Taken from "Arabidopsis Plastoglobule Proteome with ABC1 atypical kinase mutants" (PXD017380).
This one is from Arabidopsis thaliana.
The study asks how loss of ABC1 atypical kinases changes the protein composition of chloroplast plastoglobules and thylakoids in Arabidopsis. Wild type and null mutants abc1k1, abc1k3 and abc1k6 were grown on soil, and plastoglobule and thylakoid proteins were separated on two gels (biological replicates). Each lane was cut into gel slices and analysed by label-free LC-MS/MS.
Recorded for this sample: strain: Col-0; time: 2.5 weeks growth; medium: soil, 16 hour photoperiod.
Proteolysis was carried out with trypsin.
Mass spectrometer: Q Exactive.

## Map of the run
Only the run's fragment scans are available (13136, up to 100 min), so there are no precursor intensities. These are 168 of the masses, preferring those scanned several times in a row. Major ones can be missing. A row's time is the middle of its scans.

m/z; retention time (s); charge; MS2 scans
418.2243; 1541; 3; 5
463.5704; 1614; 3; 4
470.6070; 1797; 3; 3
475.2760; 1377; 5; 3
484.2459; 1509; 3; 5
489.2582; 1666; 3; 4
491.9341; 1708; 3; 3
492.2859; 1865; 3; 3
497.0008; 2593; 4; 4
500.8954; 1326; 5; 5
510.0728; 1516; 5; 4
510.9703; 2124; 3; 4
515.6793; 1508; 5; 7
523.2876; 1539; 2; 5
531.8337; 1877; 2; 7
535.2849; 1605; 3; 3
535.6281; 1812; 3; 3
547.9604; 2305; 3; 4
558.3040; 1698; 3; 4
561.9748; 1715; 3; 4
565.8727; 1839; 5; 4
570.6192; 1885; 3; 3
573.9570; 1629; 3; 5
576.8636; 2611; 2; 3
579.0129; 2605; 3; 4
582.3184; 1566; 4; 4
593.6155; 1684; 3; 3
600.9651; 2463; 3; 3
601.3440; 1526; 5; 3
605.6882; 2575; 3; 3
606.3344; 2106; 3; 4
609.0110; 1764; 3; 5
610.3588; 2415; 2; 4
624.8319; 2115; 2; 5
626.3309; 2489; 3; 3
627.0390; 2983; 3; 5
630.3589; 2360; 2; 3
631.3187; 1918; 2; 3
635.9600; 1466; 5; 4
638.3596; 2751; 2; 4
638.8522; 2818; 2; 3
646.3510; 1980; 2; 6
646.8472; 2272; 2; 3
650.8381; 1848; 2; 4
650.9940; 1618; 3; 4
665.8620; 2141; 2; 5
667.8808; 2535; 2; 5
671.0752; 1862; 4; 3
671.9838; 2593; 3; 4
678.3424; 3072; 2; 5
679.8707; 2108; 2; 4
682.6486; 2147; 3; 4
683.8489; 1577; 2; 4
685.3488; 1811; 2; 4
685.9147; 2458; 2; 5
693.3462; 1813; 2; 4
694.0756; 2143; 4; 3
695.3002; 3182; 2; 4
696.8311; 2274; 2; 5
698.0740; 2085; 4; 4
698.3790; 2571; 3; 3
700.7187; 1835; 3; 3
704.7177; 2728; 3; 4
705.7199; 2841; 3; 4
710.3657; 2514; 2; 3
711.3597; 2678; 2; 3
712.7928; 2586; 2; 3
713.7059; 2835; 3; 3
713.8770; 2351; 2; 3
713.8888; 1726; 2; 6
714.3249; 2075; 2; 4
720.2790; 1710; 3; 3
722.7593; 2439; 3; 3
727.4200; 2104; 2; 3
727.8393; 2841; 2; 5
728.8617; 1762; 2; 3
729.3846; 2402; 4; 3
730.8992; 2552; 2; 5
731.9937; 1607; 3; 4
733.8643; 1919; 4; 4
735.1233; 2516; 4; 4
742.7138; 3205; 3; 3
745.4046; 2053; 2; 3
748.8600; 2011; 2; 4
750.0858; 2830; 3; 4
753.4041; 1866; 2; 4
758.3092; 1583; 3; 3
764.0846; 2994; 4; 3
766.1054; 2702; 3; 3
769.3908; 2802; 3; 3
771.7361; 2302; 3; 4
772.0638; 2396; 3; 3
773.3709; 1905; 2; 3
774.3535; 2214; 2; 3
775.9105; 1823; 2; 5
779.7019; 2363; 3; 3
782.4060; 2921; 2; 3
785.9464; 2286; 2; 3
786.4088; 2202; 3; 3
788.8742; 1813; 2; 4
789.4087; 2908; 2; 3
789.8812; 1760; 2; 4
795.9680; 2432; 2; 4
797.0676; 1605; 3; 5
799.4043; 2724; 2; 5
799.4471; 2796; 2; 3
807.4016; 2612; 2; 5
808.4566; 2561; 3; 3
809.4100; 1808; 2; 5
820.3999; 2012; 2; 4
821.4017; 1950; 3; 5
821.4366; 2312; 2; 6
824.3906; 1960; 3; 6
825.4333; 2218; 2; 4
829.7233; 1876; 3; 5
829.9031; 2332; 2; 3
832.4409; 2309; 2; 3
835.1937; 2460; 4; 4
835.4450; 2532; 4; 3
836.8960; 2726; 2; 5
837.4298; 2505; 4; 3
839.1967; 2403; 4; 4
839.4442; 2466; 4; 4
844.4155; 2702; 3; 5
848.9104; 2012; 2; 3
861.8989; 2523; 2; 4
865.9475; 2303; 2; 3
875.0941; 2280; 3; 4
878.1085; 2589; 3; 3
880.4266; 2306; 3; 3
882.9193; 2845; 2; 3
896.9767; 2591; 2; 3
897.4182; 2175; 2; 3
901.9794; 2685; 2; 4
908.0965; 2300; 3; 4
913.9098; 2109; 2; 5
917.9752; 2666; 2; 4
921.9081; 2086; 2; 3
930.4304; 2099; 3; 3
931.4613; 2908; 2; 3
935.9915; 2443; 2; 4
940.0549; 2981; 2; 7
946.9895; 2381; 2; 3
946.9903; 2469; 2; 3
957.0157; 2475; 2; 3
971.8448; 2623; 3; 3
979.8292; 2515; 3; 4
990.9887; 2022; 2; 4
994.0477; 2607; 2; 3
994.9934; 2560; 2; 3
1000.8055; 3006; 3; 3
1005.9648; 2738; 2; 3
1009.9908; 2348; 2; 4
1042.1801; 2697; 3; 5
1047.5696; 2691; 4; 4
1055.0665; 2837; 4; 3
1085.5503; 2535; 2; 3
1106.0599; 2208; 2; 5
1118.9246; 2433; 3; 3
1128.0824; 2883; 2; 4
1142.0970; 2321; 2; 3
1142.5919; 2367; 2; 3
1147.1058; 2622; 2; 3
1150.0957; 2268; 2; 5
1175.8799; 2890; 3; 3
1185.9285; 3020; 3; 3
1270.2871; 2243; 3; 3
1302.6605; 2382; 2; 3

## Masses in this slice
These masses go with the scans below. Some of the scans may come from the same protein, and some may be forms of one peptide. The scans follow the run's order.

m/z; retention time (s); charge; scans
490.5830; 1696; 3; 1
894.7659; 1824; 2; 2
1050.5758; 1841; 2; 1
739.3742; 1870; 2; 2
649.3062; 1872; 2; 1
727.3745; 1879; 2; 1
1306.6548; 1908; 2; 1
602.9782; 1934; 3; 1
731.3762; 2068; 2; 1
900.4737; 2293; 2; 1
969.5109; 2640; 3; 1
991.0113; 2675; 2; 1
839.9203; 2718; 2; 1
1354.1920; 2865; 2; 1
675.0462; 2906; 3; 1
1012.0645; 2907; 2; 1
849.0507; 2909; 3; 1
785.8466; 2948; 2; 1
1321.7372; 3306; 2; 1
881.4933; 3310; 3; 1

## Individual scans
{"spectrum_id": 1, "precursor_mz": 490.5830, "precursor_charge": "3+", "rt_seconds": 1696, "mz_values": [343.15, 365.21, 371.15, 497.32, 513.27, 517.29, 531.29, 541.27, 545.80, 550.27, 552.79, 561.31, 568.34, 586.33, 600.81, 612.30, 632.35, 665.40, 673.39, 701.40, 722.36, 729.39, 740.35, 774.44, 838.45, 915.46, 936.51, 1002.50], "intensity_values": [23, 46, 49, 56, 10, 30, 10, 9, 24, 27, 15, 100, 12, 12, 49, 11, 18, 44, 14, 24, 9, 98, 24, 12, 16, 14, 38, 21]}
Explained peaks: 561.31 y5, 632.35 y6 +A, 729.39 y7 +P, 365.21 y7^2, 915.46 y9 +GE, 1002.50 y10 +S, 550.27 y11^2 +P, 612.30 b7, 665.40 y7-CH4SO, 541.27 y11-H2O^2
Proposed peptide: GIAEPSGEPAPM(ox)GLK (good) or GIAEPSGEPAP(ox)MGLK (speculative)

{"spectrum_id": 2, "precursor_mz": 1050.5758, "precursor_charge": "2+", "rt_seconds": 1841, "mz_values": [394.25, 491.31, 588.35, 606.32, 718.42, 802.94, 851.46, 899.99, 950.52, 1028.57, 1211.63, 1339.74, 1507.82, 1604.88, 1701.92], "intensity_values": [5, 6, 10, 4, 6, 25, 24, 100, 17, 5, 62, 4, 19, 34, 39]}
Explained peaks: 718.42 y6, 1211.63 y11, 606.32 y11^2, 1339.74 y12 +K, 1507.82 y14 +PA, 1604.88 y15 +P, 802.94 y15^2, 1701.92 y16 +P, 851.46 y16^2, 899.99 y17^2 +P, 950.52 y18^2 +T, 588.35 internal PPPPAK
Proposed peptide: TVTPPPPAKPPSPDITITDR (good)

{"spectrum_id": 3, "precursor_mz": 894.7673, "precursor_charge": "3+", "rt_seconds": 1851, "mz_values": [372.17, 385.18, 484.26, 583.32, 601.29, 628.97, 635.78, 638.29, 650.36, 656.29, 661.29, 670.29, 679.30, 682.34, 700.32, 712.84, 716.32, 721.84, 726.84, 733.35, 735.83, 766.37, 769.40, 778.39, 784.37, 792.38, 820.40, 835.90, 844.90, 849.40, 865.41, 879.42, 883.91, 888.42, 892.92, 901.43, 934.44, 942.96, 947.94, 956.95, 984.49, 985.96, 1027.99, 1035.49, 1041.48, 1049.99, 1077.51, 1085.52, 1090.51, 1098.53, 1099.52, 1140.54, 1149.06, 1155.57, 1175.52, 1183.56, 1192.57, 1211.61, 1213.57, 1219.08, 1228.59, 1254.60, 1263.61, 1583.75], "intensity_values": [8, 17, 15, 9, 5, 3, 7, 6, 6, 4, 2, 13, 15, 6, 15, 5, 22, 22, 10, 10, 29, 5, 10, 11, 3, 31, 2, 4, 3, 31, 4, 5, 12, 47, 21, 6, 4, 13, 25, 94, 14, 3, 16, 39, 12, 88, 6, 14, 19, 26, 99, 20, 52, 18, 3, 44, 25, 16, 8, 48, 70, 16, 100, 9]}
Explained peaks: no ion series assigned
Proposed peptide: unknown

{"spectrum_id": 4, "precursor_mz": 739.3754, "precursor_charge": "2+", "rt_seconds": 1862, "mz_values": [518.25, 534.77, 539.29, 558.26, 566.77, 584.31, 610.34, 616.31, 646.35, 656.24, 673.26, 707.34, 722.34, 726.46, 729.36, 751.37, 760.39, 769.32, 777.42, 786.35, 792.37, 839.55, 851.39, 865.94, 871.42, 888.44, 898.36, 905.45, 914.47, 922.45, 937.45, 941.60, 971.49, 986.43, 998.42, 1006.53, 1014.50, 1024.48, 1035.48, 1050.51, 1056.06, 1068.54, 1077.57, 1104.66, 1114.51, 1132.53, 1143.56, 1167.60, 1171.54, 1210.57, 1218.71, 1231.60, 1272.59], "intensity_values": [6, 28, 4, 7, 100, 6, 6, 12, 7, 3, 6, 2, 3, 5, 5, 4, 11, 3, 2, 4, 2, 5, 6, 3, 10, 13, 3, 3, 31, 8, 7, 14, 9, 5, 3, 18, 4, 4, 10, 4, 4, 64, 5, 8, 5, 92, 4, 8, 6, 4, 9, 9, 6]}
Explained peaks: 646.35 y6, 760.39 y7 +N, 888.44 y8 +Q, 1035.48 y9 +M(ox), 518.25 y9^2, 1132.53 y10 +P, 566.77 y10^2, 1231.60 y11 +V, 616.31 y11^2, 971.49 y9-CH4SO, 1068.54 y10-CH4SO, 534.77 y10-CH4SO^2, 558.26 y10-NH3^2, 1167.60 y11-CH4SO, 584.31 y11-CH4SO^2, 871.42 b8-H2O, 673.26 internal PM(ox)QNGE
Proposed peptide: FVVPM(ox)QNGELEAK (firm)

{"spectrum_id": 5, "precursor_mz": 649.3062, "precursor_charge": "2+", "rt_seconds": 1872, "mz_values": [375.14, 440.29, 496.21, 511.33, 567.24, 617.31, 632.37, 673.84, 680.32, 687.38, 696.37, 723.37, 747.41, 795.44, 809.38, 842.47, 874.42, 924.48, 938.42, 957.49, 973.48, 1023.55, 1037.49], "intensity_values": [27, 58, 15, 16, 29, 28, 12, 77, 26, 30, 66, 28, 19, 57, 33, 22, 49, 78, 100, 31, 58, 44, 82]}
Explained peaks: 496.21 y4, 567.24 y5 +A, 680.32 y6 +L, 809.38 y7 +E, 938.42 y8 +E, 1037.49 y9 +V, 874.42 y8-CH4SO, 973.48 y9-CH4SO
Proposed peptide: M(ox)LVEELADM(ox)SK (firm)

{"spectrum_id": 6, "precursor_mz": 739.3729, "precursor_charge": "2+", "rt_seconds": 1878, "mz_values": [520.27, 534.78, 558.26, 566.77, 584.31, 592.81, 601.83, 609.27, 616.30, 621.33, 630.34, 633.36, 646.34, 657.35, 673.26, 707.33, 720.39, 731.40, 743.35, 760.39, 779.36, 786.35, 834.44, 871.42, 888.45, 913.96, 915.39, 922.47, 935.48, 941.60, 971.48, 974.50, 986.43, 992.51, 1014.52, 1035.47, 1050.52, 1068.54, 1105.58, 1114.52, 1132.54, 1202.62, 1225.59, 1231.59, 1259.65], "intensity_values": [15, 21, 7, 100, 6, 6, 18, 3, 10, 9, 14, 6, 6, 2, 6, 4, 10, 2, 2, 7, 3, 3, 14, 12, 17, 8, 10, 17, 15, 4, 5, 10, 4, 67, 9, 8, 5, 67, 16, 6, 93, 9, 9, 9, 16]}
Same precursor as scan 4 and at about the same time. The peaks in common include scan 4's y6, y7, y8, y9, y10, y10^2, y11 and y11^2.
Explained peaks: 646.34 y6, 760.39 y7 +N, 888.45 y8 +Q, 1035.47 y9 +M(ox), 1132.54 y10 +P, 566.77 y10^2, 1231.59 y11 +V, 616.30 y11^2, 743.35 y7-NH3, 971.48 y9-CH4SO, 1068.54 y10-CH4SO, 534.78 y10-CH4SO^2, 558.26 y10-NH3^2, 584.31 y11-CH4SO^2, 871.42 b8-H2O, 1114.52 b10-NH3, 673.26 internal PM(ox)QNGE
Proposed peptide: FVVPM(ox)QNGELEAK (firm)
Probable co-eluting peptide: FAGPLGTNSISTNAK (2+, m/z 739.39): 520.27 y5, 633.36 y6, 720.39 y7, 834.44 y8, 935.48 y9, 992.51 y10, 1105.58 y11

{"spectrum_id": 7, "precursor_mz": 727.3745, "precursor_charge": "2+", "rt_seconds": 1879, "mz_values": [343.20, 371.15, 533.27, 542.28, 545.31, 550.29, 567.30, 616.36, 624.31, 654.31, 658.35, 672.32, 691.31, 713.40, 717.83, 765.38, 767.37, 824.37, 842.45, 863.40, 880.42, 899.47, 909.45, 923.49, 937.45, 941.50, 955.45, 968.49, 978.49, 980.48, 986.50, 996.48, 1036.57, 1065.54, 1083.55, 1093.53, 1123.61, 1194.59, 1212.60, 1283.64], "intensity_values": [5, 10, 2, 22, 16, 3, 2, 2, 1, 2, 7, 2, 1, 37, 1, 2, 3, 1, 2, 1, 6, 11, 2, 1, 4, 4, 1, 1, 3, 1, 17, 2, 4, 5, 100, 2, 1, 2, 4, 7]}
Relative to scan 1, the neutral mass is about 15.99 Da lighter. Shifted by that mass: that scan's y5 to 545.31, y6 to 616.36, y7 to 713.40, y9 to 899.47, y10 to 986.50.
Explained peaks: 545.31 y5, 616.36 y6 +A, 713.40 y7 +P, 842.45 y8 +E, 899.47 y9 +G, 986.50 y10 +S, 1083.55 y11 +P, 542.28 y11^2, 1212.60 y12 +E, 1283.64 y13 +A, 968.49 y10-H2O, 1065.54 y11-H2O, 533.27 y11-H2O^2, 1194.59 y12-H2O, 567.30 internal PAPMGL
Proposed peptide: GIAEPSGEPAPMGLK (firm)

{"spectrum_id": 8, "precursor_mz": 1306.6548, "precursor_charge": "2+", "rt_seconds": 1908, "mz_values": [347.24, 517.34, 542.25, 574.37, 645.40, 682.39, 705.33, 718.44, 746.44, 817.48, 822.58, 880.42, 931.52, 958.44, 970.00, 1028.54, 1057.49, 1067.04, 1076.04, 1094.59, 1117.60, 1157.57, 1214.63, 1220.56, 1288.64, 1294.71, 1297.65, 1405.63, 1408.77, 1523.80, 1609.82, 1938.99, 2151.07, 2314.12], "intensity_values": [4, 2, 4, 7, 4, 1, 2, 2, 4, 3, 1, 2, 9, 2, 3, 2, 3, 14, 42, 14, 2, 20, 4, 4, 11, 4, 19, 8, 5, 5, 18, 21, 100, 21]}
Explained peaks: no ion series assigned
Proposed peptide: unassigned

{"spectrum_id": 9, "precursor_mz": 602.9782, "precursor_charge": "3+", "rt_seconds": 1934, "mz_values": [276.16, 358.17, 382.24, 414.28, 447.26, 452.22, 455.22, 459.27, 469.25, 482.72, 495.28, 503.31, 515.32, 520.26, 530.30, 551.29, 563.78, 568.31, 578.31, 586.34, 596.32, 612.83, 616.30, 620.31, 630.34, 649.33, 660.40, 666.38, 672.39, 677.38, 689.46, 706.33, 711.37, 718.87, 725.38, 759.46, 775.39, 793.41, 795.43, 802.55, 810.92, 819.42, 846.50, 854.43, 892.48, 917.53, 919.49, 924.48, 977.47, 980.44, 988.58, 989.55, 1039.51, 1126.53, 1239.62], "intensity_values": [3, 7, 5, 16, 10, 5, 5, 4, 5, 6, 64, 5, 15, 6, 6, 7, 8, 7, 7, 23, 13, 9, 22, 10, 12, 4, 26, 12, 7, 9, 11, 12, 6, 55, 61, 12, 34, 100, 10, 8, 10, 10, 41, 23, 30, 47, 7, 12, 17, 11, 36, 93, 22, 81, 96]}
Explained peaks: 503.31 y4, 666.38 y5 +Y, 795.43 y6 +E, 924.48 y7 +E, 1039.51 y8 +D, 1126.53 y9 +S, 563.78 y9^2, 1239.62 y10 +L, 620.31 y10^2, 725.38 y12^2 +PI, 810.92 y14^2 +GN, 854.43 y15^2 +S, 358.17 b4, 455.22 b5 +P, 568.31 b6 +I, 551.29 b6-NH3
Proposed peptide: VSGNPILSDEEYDKLK (firm)

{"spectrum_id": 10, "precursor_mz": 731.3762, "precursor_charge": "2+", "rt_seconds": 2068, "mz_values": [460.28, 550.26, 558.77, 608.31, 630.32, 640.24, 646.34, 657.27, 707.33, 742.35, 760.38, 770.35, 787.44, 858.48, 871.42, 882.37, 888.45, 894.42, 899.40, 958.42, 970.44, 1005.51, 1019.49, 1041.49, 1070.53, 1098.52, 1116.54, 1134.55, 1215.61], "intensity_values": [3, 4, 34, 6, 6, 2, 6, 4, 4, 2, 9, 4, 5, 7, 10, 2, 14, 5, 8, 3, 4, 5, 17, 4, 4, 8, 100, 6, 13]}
Relative to scan 6, this peptide measures about 15.99 Da lighter. Shared peaks include scan 6's y6, y7 and y8. Moved by the same mass, divided by the ion's charge: that scan's y9 to 1019.49, y10 to 1116.54, y10^2 to 558.77, y11 to 1215.61, y11^2 to 608.31.
Explained peaks: 460.28 y4, 646.34 y6 +GE, 760.38 y7 +N, 888.45 y8 +Q, 1019.49 y9 +M, 1116.54 y10 +P, 558.77 y10^2, 1215.61 y11 +V, 608.31 y11^2, 871.42 y8-NH3, 550.26 y10-NH3^2, 657.27 internal PMQNGE
Proposed peptide: FVVPMQNGELEAK (firm)
Probable co-eluting peptide: IVLEM(ox)AGVENALGK (2+, m/z 730.40): 787.44 y8, 858.48 y9, 1005.51 y10, 1134.55 y11

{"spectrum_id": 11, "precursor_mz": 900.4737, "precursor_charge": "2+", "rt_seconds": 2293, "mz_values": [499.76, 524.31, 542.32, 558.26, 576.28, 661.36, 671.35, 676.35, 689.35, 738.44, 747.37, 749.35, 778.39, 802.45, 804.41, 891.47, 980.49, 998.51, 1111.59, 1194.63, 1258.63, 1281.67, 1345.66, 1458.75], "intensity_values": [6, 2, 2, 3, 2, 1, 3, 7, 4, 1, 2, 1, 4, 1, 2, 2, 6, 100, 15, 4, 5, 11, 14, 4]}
Explained peaks: 676.35 y5, 747.37 y6 +A, 804.41 y7 +G, 998.51 y9 +PP, 499.76 y9^2, 1111.59 y10 +L, 1258.63 y11 +M(ox), 1345.66 y12 +S, 1458.75 y13 +L, 542.32 b5, 689.35 b6 +M(ox), 802.45 b7 +L, 980.49 y9-H2O, 1194.63 y11-CH4SO, 1281.67 y12-CH4SO, 524.31 b5-H2O, 671.35 b6-H2O, 738.44 b7-CH4SO, 661.36 a6, 891.47 p-H2O^2
Proposed peptide: EVLLSM(ox)LPPGAPEQFR (firm)

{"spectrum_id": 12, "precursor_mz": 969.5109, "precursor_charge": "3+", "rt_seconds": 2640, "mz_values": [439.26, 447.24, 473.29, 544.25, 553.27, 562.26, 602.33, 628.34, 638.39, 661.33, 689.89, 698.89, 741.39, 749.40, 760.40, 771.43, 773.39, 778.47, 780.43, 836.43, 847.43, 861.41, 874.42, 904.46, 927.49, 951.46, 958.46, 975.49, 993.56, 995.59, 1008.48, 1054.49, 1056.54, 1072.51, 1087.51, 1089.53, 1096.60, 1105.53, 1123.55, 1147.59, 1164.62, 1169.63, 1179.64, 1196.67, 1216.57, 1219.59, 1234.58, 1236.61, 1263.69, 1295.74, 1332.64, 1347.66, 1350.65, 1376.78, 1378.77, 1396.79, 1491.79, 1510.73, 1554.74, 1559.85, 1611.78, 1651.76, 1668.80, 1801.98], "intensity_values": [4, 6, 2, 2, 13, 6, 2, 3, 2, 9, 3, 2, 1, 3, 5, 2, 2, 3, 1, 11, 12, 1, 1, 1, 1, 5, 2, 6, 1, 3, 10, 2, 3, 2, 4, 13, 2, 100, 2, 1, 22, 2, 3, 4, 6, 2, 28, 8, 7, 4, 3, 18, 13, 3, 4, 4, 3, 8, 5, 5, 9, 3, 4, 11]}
Explained peaks: 473.29 y4, 602.33 y5 +E, 749.40 y6 +F, 836.43 y7 +S, 951.46 y8 +D, 1008.48 y9 +G, 1105.53 y10 +P, 553.27 y10^2, 1234.58 y11 +E, 1347.66 y12 +L, 1510.73 y13 +Y, 1611.78 y14 +T, 638.39 b6, 995.59 b9 +PLF, 1196.67 b11 +SN, 1295.74 b12 +V, 1396.79 b13 +T, 698.89 b13^2, 1559.85 b14 +Y, 780.43 b14^2, 1801.98 b16 +LE, 1087.51 y10-H2O, 1216.57 y11-H2O, 1179.64 b11-NH3, 1378.77 b13-H2O, 689.89 b13-H2O^2, 771.43 b14-H2O^2, 439.26 internal PLLD
Proposed peptide: AKPLLDPLFSNVTYLEPGDSFELNAR (firm)

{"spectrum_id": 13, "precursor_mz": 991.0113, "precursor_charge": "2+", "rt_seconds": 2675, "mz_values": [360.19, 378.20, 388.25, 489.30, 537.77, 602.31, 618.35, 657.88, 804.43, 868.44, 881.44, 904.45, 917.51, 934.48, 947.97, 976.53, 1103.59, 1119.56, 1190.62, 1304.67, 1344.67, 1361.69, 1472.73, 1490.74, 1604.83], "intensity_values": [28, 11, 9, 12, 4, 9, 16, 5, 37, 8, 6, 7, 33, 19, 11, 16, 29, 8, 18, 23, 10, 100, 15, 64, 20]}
Explained peaks: 489.30 y5, 618.35 y6 +E, 804.43 y7 +W, 917.51 y8 +L, 1103.59 y9 +W, 1190.62 y10 +S, 1304.67 y11 +N, 1361.69 y12 +G, 1490.74 y13 +E, 378.20 b3 +LTY, 1344.67 y12-NH3, 1472.73 y13-H2O, 360.19 b3-H2O, 602.31 b5-H2O
Proposed peptide: LTYLEGNSWLWETAGLK (firm)

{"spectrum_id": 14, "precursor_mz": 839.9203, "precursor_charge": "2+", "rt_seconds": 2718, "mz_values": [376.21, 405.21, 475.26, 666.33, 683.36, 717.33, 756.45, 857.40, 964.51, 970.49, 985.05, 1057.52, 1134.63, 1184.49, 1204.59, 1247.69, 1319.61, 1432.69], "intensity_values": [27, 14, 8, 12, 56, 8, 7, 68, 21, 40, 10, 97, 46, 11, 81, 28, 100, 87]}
Explained peaks: 683.36 y5, 857.40 y6 +C(pam), 970.49 y7 +L, 1057.52 y8 +S, 1204.59 y9 +F, 1319.61 y10 +D, 1432.69 y11 +L, 475.26 b4, 666.33 y5-NH3
Proposed peptide: VFLDFSLC(pam)PTYFR (good)

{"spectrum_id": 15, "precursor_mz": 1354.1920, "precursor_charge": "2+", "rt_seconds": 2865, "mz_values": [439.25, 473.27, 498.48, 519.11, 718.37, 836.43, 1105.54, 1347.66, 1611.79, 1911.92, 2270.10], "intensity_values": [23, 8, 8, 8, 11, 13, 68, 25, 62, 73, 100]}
Relative to scan 12, the neutral mass is about 199.14 Da lighter. Shared peaks include that scan's y7, y10, y12 and y14. Shifted by that mass: that scan's b6 to 439.25 (b4 here).
Explained peaks: 473.27 y4, 836.43 y7 +SFE, 1105.54 y10 +PGD, 1347.66 y12 +LE, 1611.79 y14 +TY, 1911.92 y17 +SNV, 439.25 b4
Proposed peptide: PLLDPLFSNVTYLEPGDSFELNAR (good)

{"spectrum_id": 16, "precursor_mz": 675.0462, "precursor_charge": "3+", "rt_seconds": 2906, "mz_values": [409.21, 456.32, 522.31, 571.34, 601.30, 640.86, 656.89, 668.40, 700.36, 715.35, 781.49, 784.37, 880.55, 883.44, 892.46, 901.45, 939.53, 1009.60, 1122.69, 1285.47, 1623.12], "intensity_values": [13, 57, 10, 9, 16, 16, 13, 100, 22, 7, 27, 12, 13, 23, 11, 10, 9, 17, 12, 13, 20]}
Explained peaks: 456.32 y4, 571.34 y5 +D, 668.40 y6 +P, 781.49 y7 +I, 880.55 y8 +V, 1009.60 y9 +E, 1122.69 y10 +I, 901.45 b10, 784.37 b9-H2O, 883.44 b10-H2O, 409.21 internal PDPV, 601.30 internal PGDLFA
Proposed peptide: GGSPGDLFAVIEVIPDPVLK (good)

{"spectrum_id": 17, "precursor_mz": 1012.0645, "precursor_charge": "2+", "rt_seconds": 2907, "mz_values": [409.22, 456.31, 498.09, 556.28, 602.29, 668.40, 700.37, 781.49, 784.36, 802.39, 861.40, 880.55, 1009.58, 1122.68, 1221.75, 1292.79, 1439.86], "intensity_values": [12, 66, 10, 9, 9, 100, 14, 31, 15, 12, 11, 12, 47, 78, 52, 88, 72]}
The same neutral mass as scan 16, in a different charge state and at about the same time. Recurring here: that scan's y4, y6, y7, y8, y9 and y10.
Explained peaks: 456.31 y4, 668.40 y6 +PD, 781.49 y7 +I, 880.55 y8 +V, 1009.58 y9 +E, 1122.68 y10 +I, 1221.75 y11 +V, 1292.79 y12 +A, 1439.86 y13 +F, 802.39 b9, 784.36 b9-H2O
Proposed peptide: GGSPGDLFAVIEVIPDPVLK (good)

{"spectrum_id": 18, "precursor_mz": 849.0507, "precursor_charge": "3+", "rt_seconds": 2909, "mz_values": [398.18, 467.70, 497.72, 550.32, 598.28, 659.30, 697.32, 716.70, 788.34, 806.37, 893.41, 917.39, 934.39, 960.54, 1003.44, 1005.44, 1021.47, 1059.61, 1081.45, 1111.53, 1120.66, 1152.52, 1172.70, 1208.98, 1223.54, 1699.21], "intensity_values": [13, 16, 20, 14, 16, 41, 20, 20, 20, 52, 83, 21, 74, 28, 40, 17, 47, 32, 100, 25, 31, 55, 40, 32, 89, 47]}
Explained peaks: 659.30 y5, 806.37 y6 +F, 893.41 y7 +S, 1021.47 y8 +Q, 1152.52 y9 +M, 1223.54 y10 +A, 934.39 b8, 1081.45 b9 +F
Proposed peptide: TIGEM(ox)EQEFLQAMQSFYYEGK (good)

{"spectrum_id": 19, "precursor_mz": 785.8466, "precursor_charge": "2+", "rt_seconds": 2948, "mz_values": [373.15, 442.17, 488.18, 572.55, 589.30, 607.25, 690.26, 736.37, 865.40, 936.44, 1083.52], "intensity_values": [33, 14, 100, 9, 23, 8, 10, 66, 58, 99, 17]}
Explained peaks: 589.30 y5, 736.37 y6 +F, 865.40 y7 +E, 936.44 y8 +A, 1083.52 y9 +F, 373.15 b3 +(pyro)-QFN, 488.18 b4 +D
Proposed peptide: (pyro)-QFNDFAEFLGDER (firm)

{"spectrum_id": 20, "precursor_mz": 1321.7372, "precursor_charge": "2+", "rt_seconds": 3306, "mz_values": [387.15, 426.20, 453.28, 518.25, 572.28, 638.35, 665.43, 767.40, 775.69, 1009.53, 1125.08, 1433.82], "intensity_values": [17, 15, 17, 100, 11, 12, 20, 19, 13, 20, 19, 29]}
Explained peaks: 518.25 y5, 767.40 b7, 1009.53 b9 +LE, 387.15 internal PSSD, 426.20 internal PEAQ, 638.35 internal PEAQVL
Proposed peptide: ELPEAQVLEPIAGIPLEILVPSSDI (tentative)

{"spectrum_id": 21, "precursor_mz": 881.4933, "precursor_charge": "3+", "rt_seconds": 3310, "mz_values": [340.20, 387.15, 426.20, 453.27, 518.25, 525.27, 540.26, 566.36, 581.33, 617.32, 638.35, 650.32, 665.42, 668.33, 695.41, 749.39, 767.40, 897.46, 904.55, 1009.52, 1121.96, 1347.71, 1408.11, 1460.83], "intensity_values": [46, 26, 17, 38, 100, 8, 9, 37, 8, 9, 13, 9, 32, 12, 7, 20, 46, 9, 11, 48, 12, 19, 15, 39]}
Explained peaks: 518.25 y5, 617.32 y6 +V, 540.26 b5, 668.33 b6 +Q, 767.40 b7 +V, 1009.52 b9 +LE, 1347.71 b13, 1460.83 b14 +I, 650.32 b6-H2O, 749.39 b7-H2O, 387.15 internal PSSD, 426.20 internal PEAQ, 525.27 internal PEAQV, 566.36 internal PLEIL, 665.42 internal PLEILV
Proposed peptide: ELPEAQVLEPIAGIPLEILVPSSDI (good)

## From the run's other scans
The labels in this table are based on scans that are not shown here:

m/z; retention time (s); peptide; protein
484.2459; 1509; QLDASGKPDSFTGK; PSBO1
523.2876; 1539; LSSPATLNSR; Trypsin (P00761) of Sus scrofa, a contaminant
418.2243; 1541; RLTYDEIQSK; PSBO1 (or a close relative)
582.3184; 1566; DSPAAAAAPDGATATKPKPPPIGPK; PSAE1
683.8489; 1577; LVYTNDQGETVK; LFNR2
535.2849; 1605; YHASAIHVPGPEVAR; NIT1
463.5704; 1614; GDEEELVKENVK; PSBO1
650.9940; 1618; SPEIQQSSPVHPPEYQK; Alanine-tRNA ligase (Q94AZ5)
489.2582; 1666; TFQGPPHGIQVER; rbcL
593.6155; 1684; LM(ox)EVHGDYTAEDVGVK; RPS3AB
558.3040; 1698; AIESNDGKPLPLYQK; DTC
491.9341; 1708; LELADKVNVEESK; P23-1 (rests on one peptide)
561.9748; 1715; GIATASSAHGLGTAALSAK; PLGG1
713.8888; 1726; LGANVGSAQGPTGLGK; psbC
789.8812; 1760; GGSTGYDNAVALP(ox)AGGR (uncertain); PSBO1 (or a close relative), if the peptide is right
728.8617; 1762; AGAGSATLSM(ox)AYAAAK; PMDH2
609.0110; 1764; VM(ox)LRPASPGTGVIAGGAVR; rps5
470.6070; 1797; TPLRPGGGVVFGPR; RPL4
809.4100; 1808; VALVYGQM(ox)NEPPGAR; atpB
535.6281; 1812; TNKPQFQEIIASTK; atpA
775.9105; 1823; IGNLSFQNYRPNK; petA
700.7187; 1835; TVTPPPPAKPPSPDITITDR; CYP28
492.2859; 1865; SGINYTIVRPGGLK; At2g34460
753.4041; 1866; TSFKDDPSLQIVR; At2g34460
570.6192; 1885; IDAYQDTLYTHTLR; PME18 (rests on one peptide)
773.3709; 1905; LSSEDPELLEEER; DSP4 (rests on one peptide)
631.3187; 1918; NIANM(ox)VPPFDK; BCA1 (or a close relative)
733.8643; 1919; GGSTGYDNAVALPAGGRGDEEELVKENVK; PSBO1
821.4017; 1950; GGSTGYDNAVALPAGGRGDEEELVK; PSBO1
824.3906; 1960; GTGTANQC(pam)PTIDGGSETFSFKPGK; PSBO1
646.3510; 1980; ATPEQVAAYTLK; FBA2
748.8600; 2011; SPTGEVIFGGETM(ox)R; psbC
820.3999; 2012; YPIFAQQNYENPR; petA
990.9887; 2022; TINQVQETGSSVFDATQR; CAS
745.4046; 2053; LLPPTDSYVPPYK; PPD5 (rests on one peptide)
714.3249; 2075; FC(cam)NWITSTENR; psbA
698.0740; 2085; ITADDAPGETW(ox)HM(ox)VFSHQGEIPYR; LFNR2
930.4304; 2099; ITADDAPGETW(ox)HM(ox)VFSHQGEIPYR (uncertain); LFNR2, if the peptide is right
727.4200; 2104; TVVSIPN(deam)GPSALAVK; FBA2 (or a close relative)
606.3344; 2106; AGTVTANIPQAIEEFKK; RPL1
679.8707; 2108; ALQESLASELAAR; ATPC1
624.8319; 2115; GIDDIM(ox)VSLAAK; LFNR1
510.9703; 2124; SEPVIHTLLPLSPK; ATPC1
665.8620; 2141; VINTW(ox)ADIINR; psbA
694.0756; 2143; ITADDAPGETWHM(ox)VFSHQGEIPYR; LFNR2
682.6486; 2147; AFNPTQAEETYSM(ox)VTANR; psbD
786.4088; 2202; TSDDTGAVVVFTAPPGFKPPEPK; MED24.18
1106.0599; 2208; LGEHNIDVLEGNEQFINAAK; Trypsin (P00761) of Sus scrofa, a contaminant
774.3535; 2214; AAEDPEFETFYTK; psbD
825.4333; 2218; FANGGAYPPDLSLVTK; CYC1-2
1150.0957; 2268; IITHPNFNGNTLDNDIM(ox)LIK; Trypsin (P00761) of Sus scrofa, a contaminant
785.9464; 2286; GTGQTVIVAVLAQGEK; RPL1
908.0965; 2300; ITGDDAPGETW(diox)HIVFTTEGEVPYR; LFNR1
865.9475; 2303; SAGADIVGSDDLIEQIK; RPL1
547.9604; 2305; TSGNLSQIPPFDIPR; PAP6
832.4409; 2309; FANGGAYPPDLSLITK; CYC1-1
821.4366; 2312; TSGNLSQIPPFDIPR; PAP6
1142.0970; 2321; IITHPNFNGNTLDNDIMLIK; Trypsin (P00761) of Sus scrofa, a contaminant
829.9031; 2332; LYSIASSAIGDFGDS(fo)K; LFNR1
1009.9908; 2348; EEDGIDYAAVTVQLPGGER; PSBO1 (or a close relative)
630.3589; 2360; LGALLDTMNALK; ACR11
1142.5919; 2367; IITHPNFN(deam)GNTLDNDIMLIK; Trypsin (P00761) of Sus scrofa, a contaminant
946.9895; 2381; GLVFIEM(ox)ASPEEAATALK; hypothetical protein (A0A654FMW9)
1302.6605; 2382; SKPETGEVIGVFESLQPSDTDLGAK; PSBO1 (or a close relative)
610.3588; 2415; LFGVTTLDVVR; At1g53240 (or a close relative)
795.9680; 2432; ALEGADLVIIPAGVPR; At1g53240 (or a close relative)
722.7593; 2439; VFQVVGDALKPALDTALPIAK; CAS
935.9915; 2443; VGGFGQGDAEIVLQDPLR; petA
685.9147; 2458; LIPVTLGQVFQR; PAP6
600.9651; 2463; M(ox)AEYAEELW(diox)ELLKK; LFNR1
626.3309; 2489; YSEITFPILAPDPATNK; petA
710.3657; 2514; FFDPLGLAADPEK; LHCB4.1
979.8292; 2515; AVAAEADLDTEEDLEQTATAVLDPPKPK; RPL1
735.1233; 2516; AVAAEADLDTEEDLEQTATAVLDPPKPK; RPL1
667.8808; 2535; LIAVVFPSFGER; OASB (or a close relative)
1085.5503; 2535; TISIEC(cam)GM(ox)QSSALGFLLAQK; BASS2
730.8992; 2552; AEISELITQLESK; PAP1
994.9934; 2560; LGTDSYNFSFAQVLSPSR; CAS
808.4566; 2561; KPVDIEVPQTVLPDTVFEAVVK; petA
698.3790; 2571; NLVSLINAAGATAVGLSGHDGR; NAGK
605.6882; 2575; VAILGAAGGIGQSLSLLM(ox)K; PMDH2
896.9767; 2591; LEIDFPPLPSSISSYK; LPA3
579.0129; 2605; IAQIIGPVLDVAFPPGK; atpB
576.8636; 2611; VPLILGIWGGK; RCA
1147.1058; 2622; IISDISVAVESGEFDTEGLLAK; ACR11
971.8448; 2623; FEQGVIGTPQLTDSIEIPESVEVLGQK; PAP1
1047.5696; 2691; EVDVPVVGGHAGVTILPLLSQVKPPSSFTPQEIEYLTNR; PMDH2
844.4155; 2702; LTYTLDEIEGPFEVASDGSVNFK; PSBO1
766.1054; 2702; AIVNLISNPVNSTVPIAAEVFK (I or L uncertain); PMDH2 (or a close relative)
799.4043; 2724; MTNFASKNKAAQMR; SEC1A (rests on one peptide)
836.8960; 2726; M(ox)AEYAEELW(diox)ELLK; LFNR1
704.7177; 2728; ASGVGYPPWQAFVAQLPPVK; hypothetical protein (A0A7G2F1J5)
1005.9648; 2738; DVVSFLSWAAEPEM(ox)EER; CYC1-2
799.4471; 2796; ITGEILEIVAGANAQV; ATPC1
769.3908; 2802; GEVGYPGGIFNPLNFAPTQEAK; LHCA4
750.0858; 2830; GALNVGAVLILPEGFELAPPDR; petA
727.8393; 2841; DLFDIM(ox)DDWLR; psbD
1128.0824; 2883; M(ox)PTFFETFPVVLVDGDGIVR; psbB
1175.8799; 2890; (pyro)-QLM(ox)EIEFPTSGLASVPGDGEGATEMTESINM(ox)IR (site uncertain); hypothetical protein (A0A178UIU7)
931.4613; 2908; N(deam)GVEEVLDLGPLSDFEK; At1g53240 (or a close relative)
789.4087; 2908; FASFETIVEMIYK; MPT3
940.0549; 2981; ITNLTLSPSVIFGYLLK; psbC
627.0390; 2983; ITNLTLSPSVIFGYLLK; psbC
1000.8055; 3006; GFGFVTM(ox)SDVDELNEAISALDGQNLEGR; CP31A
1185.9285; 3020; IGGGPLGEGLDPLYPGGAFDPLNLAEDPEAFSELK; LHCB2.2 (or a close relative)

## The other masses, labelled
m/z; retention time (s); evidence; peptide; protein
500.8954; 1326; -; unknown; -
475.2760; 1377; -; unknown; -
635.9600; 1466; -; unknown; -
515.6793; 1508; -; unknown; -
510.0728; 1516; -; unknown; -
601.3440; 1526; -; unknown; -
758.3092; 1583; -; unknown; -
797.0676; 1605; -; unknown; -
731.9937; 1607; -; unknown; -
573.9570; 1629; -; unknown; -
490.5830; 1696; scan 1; GIAEPSGEPAPM(ox)GLK (site uncertain); Beta-carotene isomerase D27-like C-terminal domain-containing protein (A0A5S9WS17)
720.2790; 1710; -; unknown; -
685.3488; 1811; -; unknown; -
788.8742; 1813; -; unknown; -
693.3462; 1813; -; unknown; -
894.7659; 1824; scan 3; unknown; -
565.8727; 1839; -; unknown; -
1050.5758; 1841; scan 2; TVTPPPPAKPPSPDITITDR; CYP28
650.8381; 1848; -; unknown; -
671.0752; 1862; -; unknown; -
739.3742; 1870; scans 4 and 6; FVVPM(ox)QNGELEAK; T3M22.5
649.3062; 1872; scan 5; M(ox)LVEELADM(ox)SK; Uncharacterized protein (A0A5S9Y0X2)
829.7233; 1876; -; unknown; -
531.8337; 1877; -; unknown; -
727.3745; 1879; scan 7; GIAEPSGEPAPMGLK; Beta-carotene isomerase D27-like C-terminal domain-containing protein (A0A5S9WS17)
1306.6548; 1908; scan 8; unknown; -
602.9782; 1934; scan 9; VSGNPILSDEEYDKLK; PGRL1B
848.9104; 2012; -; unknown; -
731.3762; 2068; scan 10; FVVPMQNGELEAK; T3M22.5
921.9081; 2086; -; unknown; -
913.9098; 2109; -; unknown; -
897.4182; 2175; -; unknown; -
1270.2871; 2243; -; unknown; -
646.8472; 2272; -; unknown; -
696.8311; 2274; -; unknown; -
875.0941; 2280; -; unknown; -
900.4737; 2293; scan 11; EVLLSM(ox)LPPGAPEQFR; Beta-carotene isomerase D27-like C-terminal domain-containing protein (A0A5S9WS17)
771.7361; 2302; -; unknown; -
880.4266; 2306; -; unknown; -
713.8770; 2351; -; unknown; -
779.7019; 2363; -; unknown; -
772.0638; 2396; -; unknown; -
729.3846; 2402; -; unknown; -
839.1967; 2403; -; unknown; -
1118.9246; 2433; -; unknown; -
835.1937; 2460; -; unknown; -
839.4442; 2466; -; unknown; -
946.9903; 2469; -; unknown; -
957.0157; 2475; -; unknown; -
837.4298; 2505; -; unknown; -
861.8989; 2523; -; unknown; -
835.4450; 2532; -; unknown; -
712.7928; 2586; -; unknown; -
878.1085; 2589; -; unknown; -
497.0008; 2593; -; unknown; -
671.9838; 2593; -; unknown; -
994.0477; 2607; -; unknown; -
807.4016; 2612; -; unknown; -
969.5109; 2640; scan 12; AKPLLDPLFSNVTYLEPGDSFELNAR; T3M22.5
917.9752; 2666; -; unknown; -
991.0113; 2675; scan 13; LTYLEGNSWLWETAGLK; T3M22.5
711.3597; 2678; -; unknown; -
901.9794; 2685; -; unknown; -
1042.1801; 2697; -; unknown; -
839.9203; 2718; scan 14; VFLDFSLC(pam)PTYFR; CYP28
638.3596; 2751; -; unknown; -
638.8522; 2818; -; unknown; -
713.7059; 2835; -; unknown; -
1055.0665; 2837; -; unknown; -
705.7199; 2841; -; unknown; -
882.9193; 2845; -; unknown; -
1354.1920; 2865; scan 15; PLLDPLFSNVTYLEPGDSFELNAR; T3M22.5
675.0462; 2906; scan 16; GGSPGDLFAVIEVIPDPVLK; Uncharacterized protein (A0A5S9Y0X2)
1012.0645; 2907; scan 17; GGSPGDLFAVIEVIPDPVLK; Uncharacterized protein (A0A5S9Y0X2)
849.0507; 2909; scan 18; TIGEM(ox)EQEFLQAMQSFYYEGK; PGRL1B
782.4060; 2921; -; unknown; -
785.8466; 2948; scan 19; (pyro)-QFNDFAEFLGDER; CYP28
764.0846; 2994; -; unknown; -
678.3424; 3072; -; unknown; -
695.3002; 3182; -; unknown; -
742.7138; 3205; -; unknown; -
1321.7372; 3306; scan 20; ELPEAQVLEPIAGIPLEILVPSSDI (uncertain); T3M22.5, if the peptide is right
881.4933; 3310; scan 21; ELPEAQVLEPIAGIPLEILVPSSDI; T3M22.5

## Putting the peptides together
- Scans 1, 7 and 11: 2 peptides of Beta-carotene isomerase D27-like C-terminal domain-containing protein (C24_LOCUS5358, A0A5S9WS17). These scans cover residues 22-36 and 102-117 of its 250 residues.
- Scans 2, 14 and 19: 3 peptides of Peptidyl-prolyl cis-trans isomerase CYP28, chloroplastic (CYP28, O65220). These scans cover residues 25-57 and 234-246 of its 281 residues.
- Scans 4, 6, 10, 12, 13, 15 and 21: 5 peptides of Metallo-hydrolase/oxidoreductase superfamily protein (T3M22.5, Q9C535). These scans cover residues 87-103, 176-201, 291-303 and 326-350 of its 350 residues. Scan 20 may belong here too.
- Scans 5, 16 and 17: 2 peptides of Uncharacterized protein (C24_LOCUS20762, A0A5S9Y0X2). These scans cover residues 346-365 and 448-458 of its 466 residues.
- Scans 9 and 18: 2 peptides of PGR5-like protein 1B, chloroplastic (PGRL1B, Q8GYC7). These scans cover residues 80-100 and 140-155 of its 313 residues.